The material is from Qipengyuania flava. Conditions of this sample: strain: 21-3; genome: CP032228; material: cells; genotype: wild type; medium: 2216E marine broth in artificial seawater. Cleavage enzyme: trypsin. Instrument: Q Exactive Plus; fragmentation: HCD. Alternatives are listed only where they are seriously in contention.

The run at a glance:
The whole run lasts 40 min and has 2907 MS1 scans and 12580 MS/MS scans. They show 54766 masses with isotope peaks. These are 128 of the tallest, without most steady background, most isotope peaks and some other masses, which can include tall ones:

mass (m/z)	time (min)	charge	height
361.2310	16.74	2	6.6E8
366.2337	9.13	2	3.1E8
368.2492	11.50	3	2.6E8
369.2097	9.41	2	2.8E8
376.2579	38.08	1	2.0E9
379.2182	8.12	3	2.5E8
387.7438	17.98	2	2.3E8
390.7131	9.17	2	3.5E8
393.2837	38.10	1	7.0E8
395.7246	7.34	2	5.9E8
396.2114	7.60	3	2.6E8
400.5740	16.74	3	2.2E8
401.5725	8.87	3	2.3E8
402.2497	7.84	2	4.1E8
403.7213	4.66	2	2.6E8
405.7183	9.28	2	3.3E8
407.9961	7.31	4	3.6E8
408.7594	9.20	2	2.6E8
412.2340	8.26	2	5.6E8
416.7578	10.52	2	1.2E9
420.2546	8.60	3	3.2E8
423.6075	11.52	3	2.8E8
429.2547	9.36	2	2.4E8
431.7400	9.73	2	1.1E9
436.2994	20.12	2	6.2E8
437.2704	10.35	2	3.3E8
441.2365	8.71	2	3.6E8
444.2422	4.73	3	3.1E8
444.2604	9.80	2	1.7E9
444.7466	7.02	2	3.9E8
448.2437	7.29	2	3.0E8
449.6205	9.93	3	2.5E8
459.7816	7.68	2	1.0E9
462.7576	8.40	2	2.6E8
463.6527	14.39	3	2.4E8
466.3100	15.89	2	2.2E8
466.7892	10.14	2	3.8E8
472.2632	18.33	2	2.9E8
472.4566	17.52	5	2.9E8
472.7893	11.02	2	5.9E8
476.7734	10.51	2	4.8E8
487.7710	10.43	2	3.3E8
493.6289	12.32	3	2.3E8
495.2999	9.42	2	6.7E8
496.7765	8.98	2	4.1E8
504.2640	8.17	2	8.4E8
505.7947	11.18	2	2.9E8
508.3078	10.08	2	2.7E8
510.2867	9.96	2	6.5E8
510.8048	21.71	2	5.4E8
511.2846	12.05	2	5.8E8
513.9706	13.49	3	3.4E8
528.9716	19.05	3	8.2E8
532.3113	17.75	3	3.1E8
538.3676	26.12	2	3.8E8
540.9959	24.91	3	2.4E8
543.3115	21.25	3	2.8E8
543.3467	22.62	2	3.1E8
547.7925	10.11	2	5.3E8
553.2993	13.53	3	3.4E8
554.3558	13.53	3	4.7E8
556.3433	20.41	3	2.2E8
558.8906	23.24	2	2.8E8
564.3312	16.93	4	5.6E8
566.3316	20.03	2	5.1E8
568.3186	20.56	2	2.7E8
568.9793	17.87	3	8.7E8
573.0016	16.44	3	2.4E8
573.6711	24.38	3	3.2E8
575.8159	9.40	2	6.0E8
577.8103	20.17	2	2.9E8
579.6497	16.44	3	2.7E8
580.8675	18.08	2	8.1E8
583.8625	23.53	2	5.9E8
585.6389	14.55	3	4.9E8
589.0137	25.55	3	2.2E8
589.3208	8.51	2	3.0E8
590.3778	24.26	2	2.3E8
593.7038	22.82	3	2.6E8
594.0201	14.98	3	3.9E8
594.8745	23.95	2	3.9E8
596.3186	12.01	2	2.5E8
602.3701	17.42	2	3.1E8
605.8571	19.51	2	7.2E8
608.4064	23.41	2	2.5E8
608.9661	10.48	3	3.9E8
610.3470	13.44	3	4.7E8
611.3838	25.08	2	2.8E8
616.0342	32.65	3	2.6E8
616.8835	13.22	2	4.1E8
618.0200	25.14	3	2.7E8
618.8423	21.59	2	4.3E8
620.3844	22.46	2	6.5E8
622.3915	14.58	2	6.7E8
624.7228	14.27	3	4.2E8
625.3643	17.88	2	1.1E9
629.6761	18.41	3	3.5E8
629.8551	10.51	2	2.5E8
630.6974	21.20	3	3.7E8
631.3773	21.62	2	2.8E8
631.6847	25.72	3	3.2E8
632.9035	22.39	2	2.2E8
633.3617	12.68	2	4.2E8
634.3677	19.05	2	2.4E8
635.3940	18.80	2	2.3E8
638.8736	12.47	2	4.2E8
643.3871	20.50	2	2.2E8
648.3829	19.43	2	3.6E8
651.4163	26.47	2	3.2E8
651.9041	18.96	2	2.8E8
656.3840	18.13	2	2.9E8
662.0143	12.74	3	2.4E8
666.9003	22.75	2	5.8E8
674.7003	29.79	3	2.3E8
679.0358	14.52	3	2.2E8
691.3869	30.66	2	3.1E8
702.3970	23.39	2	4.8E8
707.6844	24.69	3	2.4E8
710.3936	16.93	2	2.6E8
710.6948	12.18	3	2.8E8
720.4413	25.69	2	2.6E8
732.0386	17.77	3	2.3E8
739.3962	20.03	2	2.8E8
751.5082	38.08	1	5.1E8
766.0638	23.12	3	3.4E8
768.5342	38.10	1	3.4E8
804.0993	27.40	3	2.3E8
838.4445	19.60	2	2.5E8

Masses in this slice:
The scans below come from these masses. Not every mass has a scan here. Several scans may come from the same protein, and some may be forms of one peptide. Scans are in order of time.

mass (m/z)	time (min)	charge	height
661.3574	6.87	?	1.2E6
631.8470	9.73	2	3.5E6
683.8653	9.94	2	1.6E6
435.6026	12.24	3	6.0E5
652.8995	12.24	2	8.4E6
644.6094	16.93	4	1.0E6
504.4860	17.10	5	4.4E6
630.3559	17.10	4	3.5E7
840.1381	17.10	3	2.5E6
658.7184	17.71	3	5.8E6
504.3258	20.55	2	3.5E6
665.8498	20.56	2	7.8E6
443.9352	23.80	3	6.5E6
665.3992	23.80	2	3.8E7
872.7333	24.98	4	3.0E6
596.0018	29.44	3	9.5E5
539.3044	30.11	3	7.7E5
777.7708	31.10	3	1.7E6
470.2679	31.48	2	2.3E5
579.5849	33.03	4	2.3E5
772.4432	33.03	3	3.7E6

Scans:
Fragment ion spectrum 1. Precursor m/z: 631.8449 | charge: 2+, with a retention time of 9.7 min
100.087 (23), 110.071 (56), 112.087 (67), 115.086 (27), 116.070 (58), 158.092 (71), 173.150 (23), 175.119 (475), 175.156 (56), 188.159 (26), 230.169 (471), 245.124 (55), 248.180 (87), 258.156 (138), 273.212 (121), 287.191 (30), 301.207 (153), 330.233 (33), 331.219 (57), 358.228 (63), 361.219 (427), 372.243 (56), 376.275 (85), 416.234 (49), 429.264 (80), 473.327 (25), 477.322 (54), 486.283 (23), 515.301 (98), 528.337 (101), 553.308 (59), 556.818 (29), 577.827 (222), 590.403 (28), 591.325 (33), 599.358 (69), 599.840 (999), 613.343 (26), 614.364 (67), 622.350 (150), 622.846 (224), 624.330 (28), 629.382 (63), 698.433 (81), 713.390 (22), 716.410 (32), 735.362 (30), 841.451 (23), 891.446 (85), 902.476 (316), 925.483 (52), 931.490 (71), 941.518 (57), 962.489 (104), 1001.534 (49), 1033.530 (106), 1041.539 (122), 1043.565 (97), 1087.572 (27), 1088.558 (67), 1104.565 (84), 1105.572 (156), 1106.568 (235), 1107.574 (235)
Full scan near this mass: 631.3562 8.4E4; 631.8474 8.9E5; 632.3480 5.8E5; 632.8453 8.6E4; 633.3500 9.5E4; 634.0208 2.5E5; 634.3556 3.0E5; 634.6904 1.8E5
Peak assignments:
mz,ion
175.119,y1 +R
361.219,y3 +VS
735.362,y7
891.446,y9 +GV
962.489,y10 +A
301.207,b1 +(tmt)-A
372.243,b2 +A
429.264,b3 +G
528.337,b4 +V
629.382,b5 +T
716.410,b6 +S
902.476,b8 +AD
158.092,y1-NH3
245.124,y2-NH3
273.212,a1
622.846,precursor-H2O^2
112.087,imm(R-NH3)
230.169,whole tag
Assignment: (tmt)-AAGVTSADVSR
Confidence: very strong
Source protein: Efflux RND transporter permease subunit (D0Y83_00860, A0A5P6NET0, Qipengyuania flava)

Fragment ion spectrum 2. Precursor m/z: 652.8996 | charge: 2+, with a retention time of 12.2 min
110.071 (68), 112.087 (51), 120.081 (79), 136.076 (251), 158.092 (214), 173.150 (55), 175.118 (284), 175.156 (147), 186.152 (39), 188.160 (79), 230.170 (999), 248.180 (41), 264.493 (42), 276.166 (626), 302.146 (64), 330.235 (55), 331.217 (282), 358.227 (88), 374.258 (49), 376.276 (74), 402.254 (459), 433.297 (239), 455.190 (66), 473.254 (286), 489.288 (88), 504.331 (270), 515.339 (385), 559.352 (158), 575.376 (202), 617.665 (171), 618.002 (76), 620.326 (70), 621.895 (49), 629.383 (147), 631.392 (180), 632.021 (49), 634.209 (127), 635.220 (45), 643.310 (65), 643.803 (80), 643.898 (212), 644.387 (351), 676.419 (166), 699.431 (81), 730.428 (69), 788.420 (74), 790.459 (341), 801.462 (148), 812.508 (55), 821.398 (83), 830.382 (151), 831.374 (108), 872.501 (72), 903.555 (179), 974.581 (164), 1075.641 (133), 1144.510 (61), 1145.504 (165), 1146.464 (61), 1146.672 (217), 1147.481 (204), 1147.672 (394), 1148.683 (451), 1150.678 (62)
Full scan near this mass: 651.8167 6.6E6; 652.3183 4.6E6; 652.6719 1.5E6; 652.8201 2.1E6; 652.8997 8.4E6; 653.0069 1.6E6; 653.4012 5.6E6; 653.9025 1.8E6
Peak assignments:
mz,ion
376.276,y1 +K(tmt)
433.297,y2 +G
504.331,y3 +A
575.376,y4 +A
676.419,y5 +T
790.459,y6 +N
903.555,y7 +I
974.581,y8 +A
331.217,b1 +(tmt)-T
402.254,b2 +A
515.339,b3 +I
629.383,b4 +N
730.428,b5 +T
801.462,b6 +A
872.501,b7 +A
374.258,a2
643.898,precursor-H2O^2
644.387,precursor-NH3^2
230.170,whole tag
Assignment: (tmt)-TAINTAAGK(tmt)
Confidence: very strong
Source protein: 3-dehydroquinate synthase (aroB, A0A5P6NE67, Qipengyuania flava)

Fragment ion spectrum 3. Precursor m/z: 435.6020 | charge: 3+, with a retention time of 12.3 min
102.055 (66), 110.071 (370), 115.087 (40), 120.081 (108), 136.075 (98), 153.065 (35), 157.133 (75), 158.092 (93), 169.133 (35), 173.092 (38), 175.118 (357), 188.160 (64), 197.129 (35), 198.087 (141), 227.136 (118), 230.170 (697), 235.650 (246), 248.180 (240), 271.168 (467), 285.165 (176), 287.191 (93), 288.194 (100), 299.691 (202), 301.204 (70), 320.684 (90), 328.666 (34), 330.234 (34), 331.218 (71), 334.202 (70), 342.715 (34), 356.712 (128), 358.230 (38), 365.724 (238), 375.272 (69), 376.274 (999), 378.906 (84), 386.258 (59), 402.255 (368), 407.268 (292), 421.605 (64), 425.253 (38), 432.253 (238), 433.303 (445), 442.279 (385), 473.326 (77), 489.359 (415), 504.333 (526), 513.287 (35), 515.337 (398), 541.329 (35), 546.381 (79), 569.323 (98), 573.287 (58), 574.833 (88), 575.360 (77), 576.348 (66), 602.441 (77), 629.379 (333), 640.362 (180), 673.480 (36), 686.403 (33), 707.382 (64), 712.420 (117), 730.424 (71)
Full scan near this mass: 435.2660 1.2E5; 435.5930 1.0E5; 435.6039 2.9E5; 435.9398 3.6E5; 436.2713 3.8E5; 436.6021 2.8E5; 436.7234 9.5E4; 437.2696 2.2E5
Same neutral mass as scan 2, at another charge and at about the same time. The peaks in common include that scan's b1, b2, b3, b4, b5, y1, y2 and y3.
Peak assignments:
mz,ion
376.274,y1 +K(tmt)
433.303,y2 +G
504.333,y3 +A
575.360,y4 +A
288.194,y4^2
331.218,b1 +(tmt)-T
402.255,b2 +A
515.337,b3 +I
629.379,b4 +N
730.424,b5 +T
712.420,b5-H2O
230.170,whole tag
Assignment: (tmt)-TAINTAAGK(tmt)
Confidence: very strong
Source protein: 3-dehydroquinate synthase (aroB, A0A5P6NE67, Qipengyuania flava)

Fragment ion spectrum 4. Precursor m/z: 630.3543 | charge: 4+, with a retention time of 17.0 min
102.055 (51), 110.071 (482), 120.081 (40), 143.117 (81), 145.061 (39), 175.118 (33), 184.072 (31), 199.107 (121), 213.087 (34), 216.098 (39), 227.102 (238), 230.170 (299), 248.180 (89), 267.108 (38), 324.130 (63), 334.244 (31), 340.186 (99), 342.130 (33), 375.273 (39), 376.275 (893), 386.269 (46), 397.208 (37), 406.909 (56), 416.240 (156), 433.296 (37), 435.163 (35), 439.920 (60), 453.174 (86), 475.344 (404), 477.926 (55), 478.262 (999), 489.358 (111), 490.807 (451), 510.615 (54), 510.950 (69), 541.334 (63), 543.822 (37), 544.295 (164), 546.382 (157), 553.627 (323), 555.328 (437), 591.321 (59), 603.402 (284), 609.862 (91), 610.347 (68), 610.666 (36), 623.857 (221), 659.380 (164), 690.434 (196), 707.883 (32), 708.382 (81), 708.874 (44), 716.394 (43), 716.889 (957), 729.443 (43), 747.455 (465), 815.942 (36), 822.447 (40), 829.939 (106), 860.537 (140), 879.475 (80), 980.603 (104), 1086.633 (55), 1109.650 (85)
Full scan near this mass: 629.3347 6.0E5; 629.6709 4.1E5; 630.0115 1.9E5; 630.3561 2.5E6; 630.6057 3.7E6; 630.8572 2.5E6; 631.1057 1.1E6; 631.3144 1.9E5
Peak assignments:
mz,ion
376.275,y1 +K(tmt)
475.344,y2 +V
546.382,y3 +A
603.402,y4 +G
690.434,y5 +S
747.455,y6 +G
860.537,y7 +L
1086.633,y9 +PE
543.822,y9^2
386.269,b1 +(tmt)-R
433.296,b6^2
980.603,b7 +D
490.807,b7^2
1109.650,b8 +E
555.328,b8^2
623.857,b9^2 +H
416.240,b9^3
659.380,b10^2 +A
439.920,b10^3
716.889,b11^2 +D
478.262,b11^3
510.615,b12^3 +P
829.939,b13^2 +E
553.627,b13^3
591.321,b14^3 +L
729.443,y6-H2O
707.883,b11-H2O^2
708.382,b11-NH3^2
145.061,GS internal
199.107,PE-CO internal
213.087,DP internal
216.098,SGA internal
227.102,PE internal
267.108,EH internal
324.130,HAD internal
340.186,PEL internal
342.130,DPE internal
397.208,PELG internal
453.174,ADEH internal
102.055,imm(E)
110.071,imm(H)
230.170,whole tag
510.950,b12^3 iso1
Assignment: (tmt)-RVPIVADEHADPELGSGAVK(tmt)
Confidence: very strong
Source protein: Valine--tRNA ligase (valS, A0A5P6NAD4, Qipengyuania flava)

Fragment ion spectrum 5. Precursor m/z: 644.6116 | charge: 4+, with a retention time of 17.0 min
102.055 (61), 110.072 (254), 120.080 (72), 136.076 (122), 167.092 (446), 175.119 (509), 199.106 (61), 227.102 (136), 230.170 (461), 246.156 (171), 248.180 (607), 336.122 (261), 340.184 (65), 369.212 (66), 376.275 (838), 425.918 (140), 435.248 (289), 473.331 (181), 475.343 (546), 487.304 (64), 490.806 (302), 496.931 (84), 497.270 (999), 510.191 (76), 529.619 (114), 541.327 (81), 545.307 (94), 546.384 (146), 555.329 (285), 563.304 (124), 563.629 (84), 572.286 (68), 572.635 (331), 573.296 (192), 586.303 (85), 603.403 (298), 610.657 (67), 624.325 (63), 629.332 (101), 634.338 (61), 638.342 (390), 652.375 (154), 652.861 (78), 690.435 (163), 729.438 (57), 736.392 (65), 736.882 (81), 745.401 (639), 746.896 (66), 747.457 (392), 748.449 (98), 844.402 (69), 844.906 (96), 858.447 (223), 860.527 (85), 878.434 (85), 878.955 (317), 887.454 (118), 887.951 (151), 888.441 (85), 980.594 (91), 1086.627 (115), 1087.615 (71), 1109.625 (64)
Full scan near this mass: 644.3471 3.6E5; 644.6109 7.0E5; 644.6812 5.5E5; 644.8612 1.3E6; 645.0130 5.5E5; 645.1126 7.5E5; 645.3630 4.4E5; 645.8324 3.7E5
Compared with scan 4, this peptide measures about 57.03 Da heavier. The peaks in common include that scan's y1, y2, y3, y4, y5, y6, y7 and y9. Moved by the same mass, divided by the ion's charge: that scan's b9^2 to 652.375, b9^3 to 435.248, b11^2 to 745.401, b11^3 to 497.270, b12^3 to 529.619.
Peak assignments:
mz,ion
376.275,y1 +K(tmt)
475.343,y2 +V
546.384,y3 +A
603.403,y4 +G
690.435,y5 +S
747.457,y6 +G
860.527,y7 +L
1086.627,y9 +PE
980.594,b7
490.806,b7^2
555.329,b8^2 +E
652.375,b9^2 +H(cam)
435.248,b9^3
745.401,b11^2 +AD
497.270,b11^3
529.619,b12^3 +P
858.447,b13^2 +E
572.635,b13^3
629.332,b15^3 +LG
729.438,y6-H2O
736.392,b11-H2O^2
736.882,b11-NH3^2
199.106,PE-CO internal
227.102,PE internal
340.184,PEL internal
510.191,ADEH(cam) internal
102.055,imm(E)
110.072,imm(H)
230.170,whole tag
Assignment: (tmt)-RVPIVADEH(cam)ADPELGSGAVK(tmt)
Confidence: moderate
Source protein: Valine--tRNA ligase (valS, A0A5P6NAD4, Qipengyuania flava), if the peptide is right

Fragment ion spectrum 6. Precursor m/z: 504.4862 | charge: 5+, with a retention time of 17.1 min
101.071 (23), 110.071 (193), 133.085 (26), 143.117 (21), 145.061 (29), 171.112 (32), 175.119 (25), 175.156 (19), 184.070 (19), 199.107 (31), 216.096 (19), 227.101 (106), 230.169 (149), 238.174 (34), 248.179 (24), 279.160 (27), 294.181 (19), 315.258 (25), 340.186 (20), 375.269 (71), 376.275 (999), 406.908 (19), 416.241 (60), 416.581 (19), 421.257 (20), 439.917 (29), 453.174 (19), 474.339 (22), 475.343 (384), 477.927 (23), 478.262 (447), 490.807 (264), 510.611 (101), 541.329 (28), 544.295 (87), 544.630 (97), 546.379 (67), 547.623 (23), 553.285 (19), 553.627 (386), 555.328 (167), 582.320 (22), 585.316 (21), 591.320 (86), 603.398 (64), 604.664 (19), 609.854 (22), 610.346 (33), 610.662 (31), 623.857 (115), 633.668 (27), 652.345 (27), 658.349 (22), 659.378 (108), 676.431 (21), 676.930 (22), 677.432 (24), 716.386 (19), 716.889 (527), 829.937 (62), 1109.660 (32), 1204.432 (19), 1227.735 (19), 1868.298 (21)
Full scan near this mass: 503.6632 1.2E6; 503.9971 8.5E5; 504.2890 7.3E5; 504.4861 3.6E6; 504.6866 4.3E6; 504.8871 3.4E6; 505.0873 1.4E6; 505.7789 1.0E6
Same neutral mass as scan 4, at another charge and at about the same time. Recurring here: scan 4's b12^3, b13^2, b13^3, b14^3, y1, y2, y3 and y4.
Peak assignments:
mz,ion
376.275,y1 +K(tmt)
475.343,y2 +V
238.174,y2^2
546.379,y3 +A
603.398,y4 +G
490.807,b7^2
1109.660,b8 +E
555.328,b8^2
623.857,b9^2 +H
416.241,b9^3
659.378,b10^2 +A
439.917,b10^3
716.889,b11^2 +D
478.262,b11^3
510.611,b12^3 +P
829.937,b13^2 +E
553.627,b13^3
591.320,b14^3 +L
658.349,b17^3 +GSG
143.117,VA-CO internal
145.061,GS internal
171.112,VA internal
199.107,PE-CO internal
216.096,SGA internal
227.101,PE internal
340.186,PEL internal
453.174,ADEH internal
110.071,imm(H)
230.169,whole tag
Assignment: (tmt)-RVPIVADEHADPELGSGAVK(tmt)
Confidence: very strong
Source protein: Valine--tRNA ligase (valS, A0A5P6NAD4, Qipengyuania flava)

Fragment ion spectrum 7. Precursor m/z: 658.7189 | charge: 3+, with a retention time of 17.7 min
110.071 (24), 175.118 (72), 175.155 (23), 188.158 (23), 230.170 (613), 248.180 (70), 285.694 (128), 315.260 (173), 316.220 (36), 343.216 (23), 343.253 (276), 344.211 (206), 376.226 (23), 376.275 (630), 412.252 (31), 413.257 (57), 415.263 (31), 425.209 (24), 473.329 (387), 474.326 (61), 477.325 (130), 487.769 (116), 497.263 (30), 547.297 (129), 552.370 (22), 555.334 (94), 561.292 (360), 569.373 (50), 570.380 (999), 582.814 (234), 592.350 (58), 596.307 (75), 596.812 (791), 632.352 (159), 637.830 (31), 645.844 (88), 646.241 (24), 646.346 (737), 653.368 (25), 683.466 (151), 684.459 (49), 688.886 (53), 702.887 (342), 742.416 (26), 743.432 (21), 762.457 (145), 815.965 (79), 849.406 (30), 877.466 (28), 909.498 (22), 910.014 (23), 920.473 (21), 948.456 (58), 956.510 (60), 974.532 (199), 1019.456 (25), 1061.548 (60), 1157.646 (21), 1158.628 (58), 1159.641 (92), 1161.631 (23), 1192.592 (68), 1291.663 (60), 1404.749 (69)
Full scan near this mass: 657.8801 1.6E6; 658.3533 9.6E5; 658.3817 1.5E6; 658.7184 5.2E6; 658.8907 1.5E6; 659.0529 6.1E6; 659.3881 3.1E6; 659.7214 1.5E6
Peak assignments: none made
Assignment: unknown

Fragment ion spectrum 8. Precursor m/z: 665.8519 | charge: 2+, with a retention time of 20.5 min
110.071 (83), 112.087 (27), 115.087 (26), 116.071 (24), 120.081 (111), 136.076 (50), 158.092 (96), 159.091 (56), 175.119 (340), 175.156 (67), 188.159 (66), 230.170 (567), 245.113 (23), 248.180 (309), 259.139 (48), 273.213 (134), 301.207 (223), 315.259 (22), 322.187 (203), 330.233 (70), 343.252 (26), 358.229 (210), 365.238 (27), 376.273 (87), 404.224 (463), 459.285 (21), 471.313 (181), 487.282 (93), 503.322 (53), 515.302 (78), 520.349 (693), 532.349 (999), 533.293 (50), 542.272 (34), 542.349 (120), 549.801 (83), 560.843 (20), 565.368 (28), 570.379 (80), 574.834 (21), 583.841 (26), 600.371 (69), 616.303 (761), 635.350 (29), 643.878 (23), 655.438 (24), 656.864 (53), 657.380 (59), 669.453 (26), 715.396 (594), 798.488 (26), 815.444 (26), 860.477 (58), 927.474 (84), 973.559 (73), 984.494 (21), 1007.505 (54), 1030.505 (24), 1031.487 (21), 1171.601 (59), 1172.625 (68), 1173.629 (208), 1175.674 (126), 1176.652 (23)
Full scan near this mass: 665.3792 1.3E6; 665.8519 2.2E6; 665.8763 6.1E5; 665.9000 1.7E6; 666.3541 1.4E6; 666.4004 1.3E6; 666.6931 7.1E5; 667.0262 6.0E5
Peak assignments:
mz,ion
175.119,y1 +R
404.224,y4 +GAT
616.303,y6 +PD
301.207,b1 +(tmt)-A
487.282,b2 +W
600.371,b3 +L
715.396,b4 +D
927.474,b6 +PD
984.494,b7 +G
158.092,y1-NH3
259.139,y2-NH3
273.213,a1
112.087,imm(R-NH3)
159.091,imm(W)
230.170,whole tag
Assignment: (tmt)-AWLDPDGATR
Confidence: very strong
Source protein: DUF4440 domain-containing protein (EKJ_01180, A0A3T1CE82, Qipengyuania flava)

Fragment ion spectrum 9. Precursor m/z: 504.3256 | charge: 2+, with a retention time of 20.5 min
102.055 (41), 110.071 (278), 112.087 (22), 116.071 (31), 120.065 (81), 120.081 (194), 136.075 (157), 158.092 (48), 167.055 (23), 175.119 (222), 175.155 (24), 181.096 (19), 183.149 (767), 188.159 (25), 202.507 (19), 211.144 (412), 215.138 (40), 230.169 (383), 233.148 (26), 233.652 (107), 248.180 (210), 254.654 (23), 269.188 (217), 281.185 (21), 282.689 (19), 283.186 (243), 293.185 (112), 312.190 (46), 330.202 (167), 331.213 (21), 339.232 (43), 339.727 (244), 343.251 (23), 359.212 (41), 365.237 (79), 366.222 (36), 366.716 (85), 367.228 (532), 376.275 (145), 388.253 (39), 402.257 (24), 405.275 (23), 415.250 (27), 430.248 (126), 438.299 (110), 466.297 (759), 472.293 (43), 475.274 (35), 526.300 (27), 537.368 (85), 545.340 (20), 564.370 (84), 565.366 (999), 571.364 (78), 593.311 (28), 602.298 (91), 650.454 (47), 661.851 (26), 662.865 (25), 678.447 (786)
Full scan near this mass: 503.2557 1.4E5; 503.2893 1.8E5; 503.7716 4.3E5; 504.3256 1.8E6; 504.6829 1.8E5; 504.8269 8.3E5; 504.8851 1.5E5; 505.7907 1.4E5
Peak assignments:
mz,ion
120.065,y1 +T
233.148,y2 +I
330.202,y3 +P
367.228,b1 +(tmt)-H
466.297,b2 +V
565.366,b3 +V
678.447,b4 +L
339.727,b4^2
388.253,b5^2 +P
102.055,y1-H2O
215.138,y2-H2O
312.190,y3-H2O
339.232,a1
438.299,a2
537.368,a3
650.454,a4
183.149,LP-CO internal
211.144,LP internal
110.071,imm(H)
230.169,whole tag
Assignment: (tmt)-HVVLPIT
Confidence: very strong
Source protein: Valine--tRNA ligase (valS, A0A5P6NAD4, Qipengyuania flava)

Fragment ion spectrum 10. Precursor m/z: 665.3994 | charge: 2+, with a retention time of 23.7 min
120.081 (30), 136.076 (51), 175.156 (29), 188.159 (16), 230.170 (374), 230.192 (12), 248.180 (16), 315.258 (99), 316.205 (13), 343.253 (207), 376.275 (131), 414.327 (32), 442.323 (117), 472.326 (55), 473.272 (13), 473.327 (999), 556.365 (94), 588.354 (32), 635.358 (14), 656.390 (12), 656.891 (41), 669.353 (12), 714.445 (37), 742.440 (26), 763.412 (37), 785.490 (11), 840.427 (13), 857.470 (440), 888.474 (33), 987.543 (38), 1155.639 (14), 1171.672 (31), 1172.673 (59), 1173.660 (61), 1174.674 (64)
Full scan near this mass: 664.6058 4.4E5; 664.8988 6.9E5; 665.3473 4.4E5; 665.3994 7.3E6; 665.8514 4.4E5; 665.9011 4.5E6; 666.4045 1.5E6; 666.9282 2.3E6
Peak assignments:
mz,ion
376.275,y1 +K(tmt)
473.327,y2 +P
588.354,y3 +D
888.474,y5 +NW
987.543,y6 +V
343.253,b1 +(tmt)-L
442.323,b2 +V
556.365,b3 +N
742.440,b4 +W
857.470,b5 +D
315.258,a1
414.327,a2
714.445,a4
656.390,precursor-H2O^2
656.891,precursor-NH3^2
230.170,whole tag
Assignment: (tmt)-LVNWDPK(tmt)
Confidence: very strong
Source protein: Valine--tRNA ligase (valS, A0A5P6NAD4, Qipengyuania flava)

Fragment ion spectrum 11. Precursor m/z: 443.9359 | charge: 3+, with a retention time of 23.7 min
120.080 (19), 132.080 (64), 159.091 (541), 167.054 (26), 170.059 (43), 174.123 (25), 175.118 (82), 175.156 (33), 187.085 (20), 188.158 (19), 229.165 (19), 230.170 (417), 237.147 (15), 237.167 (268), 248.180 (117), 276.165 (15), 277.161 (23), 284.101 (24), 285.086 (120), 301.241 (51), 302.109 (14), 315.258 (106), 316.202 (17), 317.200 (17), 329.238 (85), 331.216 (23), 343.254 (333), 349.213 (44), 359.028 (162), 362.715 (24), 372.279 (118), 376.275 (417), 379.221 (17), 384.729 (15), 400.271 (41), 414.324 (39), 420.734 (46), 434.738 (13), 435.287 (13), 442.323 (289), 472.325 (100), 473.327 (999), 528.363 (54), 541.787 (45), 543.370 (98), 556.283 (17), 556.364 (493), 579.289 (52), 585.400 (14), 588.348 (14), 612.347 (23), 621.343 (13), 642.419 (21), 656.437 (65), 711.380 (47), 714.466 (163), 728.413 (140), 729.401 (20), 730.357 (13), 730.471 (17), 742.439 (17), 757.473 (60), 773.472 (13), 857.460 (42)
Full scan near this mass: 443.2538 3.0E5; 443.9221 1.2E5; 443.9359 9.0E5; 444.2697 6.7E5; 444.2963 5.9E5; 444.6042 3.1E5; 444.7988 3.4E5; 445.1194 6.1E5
The same neutral mass as scan 10, at another charge and at about the same time. Recurring here: scan 10's b1, b2, b3, b4, y1, y2 and y3.
Peak assignments:
mz,ion
376.275,y1 +K(tmt)
473.327,y2 +P
237.167,y2^2
588.348,y3 +D
343.254,b1 +(tmt)-L
442.323,b2 +V
556.364,b3 +N
742.439,b4 +W
315.258,a1
414.324,a2
159.091,imm(W)
230.170,whole tag
Assignment: (tmt)-LVNWDPK(tmt)
Confidence: very strong
Source protein: Valine--tRNA ligase (valS, A0A5P6NAD4, Qipengyuania flava)

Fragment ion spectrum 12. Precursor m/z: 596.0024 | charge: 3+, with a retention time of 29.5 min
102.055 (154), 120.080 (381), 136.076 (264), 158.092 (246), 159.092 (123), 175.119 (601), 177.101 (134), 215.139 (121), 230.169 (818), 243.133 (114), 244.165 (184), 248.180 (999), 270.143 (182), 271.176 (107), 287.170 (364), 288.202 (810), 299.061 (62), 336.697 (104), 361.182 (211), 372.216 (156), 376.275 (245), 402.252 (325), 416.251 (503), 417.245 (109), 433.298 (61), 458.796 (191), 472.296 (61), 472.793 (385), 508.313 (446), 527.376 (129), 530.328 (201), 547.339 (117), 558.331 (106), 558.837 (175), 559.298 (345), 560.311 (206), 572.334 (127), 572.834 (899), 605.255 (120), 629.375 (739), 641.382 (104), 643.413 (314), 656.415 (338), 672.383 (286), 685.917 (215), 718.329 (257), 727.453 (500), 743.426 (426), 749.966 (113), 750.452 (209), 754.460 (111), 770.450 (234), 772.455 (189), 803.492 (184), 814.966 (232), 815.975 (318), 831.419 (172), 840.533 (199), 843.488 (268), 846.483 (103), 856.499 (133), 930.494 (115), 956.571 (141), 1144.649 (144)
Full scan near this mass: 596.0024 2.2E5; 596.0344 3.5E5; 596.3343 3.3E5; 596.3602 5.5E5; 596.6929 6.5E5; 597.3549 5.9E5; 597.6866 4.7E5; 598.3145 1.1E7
Peak assignments:
mz,ion
175.119,y1 +R
361.182,y3 +GE
605.255,y5 +ED
718.329,y6 +I
831.419,y7 +L
930.494,y8 +V
559.298,b4
672.383,b5 +L
743.426,b6 +A
856.499,b7 +L
158.092,y1-NH3
102.055,imm(E)
230.169,whole tag
Assignment: (tmt)-SAGNLALVLIEDGER
Confidence: very strong
Source protein: Class A beta-lactamase-related serine hydrolase (D0Y83_10965, A0A5P6NEW4, Qipengyuania flava)

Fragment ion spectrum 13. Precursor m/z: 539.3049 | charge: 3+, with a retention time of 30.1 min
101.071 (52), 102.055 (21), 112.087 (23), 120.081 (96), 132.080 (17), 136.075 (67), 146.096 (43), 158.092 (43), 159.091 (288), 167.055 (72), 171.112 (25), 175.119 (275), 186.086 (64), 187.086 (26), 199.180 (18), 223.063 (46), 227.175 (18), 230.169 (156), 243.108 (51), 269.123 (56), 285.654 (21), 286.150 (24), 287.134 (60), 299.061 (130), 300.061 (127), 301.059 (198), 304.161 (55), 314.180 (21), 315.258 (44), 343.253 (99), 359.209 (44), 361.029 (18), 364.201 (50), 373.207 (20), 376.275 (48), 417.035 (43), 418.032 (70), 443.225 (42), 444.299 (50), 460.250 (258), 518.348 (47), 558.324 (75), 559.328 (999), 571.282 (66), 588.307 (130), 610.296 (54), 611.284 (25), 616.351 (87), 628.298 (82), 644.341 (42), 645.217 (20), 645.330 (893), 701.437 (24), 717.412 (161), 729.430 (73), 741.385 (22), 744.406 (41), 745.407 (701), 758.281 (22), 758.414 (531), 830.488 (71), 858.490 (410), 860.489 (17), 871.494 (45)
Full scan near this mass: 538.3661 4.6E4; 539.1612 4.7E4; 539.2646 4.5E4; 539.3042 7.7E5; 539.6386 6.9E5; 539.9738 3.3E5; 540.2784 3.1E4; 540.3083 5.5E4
Peak assignments:
mz,ion
175.119,y1 +R
304.161,y2 +E
460.250,y4 +GV
588.307,y5 +Q
645.330,y6 +G
758.414,y7 +L
871.494,y8 +L
343.253,b1 +(tmt)-L
444.299,b2 +T
559.328,b3 +D
745.407,b4 +W
858.490,b5 +L
158.092,y1-NH3
286.150,y2-H2O
287.134,y2-NH3
443.225,y4-NH3
571.282,y5-NH3
285.654,y5-H2O^2
628.298,y6-NH3
741.385,y7-NH3
315.258,a1
717.412,a4
171.112,LG internal
186.086,GQ internal
199.180,LL-CO internal
227.175,LL internal
243.108,GQG internal
101.071,imm(Q)
102.055,imm(E)
112.087,imm(R-NH3)
159.091,imm(W)
230.169,whole tag
Assignment: (tmt)-LTDWLLGQGVER
Confidence: very strong
Source protein: 3-dehydroquinate synthase (aroB, A0A5P6NE67, Qipengyuania flava)

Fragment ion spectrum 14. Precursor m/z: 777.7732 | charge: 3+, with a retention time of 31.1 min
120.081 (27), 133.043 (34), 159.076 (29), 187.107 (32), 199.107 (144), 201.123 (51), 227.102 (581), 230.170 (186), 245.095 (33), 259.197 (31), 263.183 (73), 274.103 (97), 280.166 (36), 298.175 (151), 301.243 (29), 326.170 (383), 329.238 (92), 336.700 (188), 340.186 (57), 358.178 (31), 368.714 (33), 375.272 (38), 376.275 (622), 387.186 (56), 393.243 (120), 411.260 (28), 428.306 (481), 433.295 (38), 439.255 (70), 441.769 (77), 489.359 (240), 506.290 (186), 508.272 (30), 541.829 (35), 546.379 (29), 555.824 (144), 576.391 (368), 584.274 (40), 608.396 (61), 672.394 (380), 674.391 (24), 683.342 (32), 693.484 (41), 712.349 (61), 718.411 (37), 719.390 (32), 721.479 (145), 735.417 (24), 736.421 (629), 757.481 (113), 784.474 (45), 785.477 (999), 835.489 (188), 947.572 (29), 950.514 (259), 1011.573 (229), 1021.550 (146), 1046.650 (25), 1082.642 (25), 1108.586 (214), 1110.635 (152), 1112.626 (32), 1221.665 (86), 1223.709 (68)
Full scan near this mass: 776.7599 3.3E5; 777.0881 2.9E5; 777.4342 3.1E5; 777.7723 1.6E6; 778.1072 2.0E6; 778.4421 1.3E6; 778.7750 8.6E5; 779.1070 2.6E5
Peak assignments:
mz,ion
376.275,y1 +K(tmt)
489.359,y2 +L
576.391,y3 +S
736.421,y4 +C(cam)
368.714,y4^2
835.489,y5 +V
950.514,y6 +D
1021.550,y7 +A
1108.586,y8 +S
1221.665,y9 +L
329.238,b1 +(tmt)-V
428.306,b2 +V
672.394,b4 +PM(ox)
785.477,b5 +L
1011.573,b7 +PE
1110.635,b8 +V
718.411,y4-H2O
719.390,y4-NH3
608.396,b4-CH4SO
721.479,b5-CH4SO
947.572,b7-CH4SO
1046.650,b8-CH4SO
301.243,a1
757.481,a5
1082.642,a8
159.076,SA internal
199.107,PE-CO internal
201.123,LS internal
227.102,PE internal
245.095,PM(ox) internal
274.103,SAD internal
326.170,PEV internal
340.186,LPE internal
358.178,PM(ox)L internal
387.186,LSAD internal
439.255,LPEV internal
584.274,PM(ox)LPE internal
683.342,PM(ox)LPEV internal
133.043,imm(C(cam))
230.170,whole tag
Assignment: (tmt)-VVPM(ox)LPEVLSADVC(cam)SLK(tmt)
Confidence: very strong
Source protein: Ribonuclease R (rnr, A0A3T1CJ45, Qipengyuania flava)

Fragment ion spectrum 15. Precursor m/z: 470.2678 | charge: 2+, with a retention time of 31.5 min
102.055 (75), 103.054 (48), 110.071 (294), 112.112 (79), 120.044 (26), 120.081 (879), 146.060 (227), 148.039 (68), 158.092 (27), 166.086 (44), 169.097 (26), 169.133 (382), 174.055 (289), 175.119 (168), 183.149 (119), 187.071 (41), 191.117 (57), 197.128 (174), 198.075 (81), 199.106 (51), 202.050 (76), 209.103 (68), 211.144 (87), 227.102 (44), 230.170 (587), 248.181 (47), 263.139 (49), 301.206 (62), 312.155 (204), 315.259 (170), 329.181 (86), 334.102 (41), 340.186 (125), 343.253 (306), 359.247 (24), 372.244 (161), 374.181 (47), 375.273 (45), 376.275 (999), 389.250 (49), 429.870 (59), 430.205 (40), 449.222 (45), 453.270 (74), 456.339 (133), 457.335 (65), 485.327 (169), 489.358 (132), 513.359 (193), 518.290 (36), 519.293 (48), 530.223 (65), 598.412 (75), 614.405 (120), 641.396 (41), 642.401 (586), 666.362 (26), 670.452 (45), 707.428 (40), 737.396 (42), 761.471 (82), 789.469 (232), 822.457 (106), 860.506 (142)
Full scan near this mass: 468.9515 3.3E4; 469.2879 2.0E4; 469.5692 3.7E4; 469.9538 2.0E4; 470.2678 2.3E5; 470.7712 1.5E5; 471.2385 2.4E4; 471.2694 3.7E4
Peak assignments: none made
Assignment: unassigned

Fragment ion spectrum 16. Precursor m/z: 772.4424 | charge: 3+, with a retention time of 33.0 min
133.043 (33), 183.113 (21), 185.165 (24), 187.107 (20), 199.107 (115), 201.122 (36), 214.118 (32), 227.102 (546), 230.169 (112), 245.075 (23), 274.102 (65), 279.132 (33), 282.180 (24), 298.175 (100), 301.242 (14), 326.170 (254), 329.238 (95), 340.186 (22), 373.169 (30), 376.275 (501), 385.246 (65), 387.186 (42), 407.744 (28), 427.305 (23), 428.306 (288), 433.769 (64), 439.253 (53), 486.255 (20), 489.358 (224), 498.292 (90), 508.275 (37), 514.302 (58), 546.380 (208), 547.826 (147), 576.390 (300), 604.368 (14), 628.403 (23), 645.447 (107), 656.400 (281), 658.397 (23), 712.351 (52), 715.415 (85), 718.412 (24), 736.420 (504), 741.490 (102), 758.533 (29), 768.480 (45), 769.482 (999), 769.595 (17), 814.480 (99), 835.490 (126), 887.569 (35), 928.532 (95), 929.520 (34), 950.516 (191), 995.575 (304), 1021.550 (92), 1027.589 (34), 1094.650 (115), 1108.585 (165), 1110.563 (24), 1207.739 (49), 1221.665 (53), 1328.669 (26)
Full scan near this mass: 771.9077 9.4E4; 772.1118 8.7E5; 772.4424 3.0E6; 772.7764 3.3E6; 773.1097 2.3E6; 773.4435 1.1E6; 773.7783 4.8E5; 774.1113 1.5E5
Against scan 14, this peptide measures about 15.99 Da lighter. The peaks in common include that scan's y2, y3, y4, y5, y6, y7, y8 and y9. Shifted by that mass: scan 14's b4 to 656.400, b5 to 769.482, b7 to 995.575, b8 to 1094.650.
Peak assignments:
mz,ion
376.275,y1 +K(tmt)
489.358,y2 +L
576.390,y3 +S
736.420,y4 +C(cam)
835.490,y5 +V
950.516,y6 +D
1021.550,y7 +A
1108.585,y8 +S
1221.665,y9 +L
329.238,b1 +(tmt)-V
428.306,b2 +V
656.400,b4 +PM
769.482,b5 +L
995.575,b7 +PE
1094.650,b8 +V
1207.739,b9 +L
718.412,y4-H2O
301.242,a1
628.403,a4
741.490,a5
183.113,LS-H2O internal
199.107,PE-CO internal
201.122,LS internal
227.102,PE internal
274.102,SAD internal
326.170,PEV internal
340.186,LPE internal
373.169,SADV internal
387.186,LSAD internal
439.253,LPEV internal
133.043,imm(C(cam))
230.169,whole tag
Assignment: (tmt)-VVPMLPEVLSADVC(cam)SLK(tmt)
Confidence: very strong
Source protein: Ribonuclease R (rnr, A0A3T1CJ45, Qipengyuania flava)

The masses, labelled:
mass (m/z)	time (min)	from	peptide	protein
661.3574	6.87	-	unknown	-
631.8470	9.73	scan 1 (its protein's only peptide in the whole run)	(tmt)-AAGVTSADVSR	Efflux RND transporter permease subunit (A0A5P6NET0) (rests on one peptide)
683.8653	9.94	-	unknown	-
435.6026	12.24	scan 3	(tmt)-TAINTAAGK(tmt)	aroB
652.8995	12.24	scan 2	(tmt)-TAINTAAGK(tmt)	aroB
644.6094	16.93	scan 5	(tmt)-RVPIVADEH(cam)ADPELGSGAVK(tmt) (uncertain)	valS, if the peptide is right
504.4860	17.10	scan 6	(tmt)-RVPIVADEHADPELGSGAVK(tmt)	valS
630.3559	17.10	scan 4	(tmt)-RVPIVADEHADPELGSGAVK(tmt)	valS
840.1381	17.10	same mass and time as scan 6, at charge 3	(tmt)-RVPIVADEHADPELGSGAVK(tmt)	valS
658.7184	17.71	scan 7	unknown	-
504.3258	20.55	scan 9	(tmt)-HVVLPIT	valS
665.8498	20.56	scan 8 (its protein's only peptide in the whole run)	(tmt)-AWLDPDGATR	DUF4440 domain-containing protein (A0A3T1CE82) (rests on one peptide)
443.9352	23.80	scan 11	(tmt)-LVNWDPK(tmt)	valS
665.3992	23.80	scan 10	(tmt)-LVNWDPK(tmt)	valS
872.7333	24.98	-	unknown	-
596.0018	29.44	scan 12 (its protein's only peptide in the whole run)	(tmt)-SAGNLALVLIEDGER	Class A beta-lactamase-related serine hydrolase (A0A5P6NEW4) (rests on one peptide)
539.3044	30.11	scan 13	(tmt)-LTDWLLGQGVER	aroB
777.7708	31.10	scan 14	(tmt)-VVPM(ox)LPEVLSADVC(cam)SLK(tmt)	rnr
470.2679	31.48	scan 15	unknown	-
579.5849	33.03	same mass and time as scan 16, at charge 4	(tmt)-VVPMLPEVLSADVC(cam)SLK(tmt)	rnr
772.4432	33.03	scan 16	(tmt)-VVPMLPEVLSADVC(cam)SLK(tmt)	rnr

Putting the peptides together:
- Scans 2, 3 and 13: 2 peptides of 3-dehydroquinate synthase (aroB, A0A5P6NE67, Qipengyuania flava). These scans cover residues 85-96 and 144-152 of its 369 residues.
- Scans 4, 6, 9, 10 and 11: 3 peptides of Valine--tRNA ligase (valS, A0A5P6NAD4, Qipengyuania flava). These scans cover residues 174-180, 251-257 and 260-279 of its 902 residues. Scan 5 may belong here too.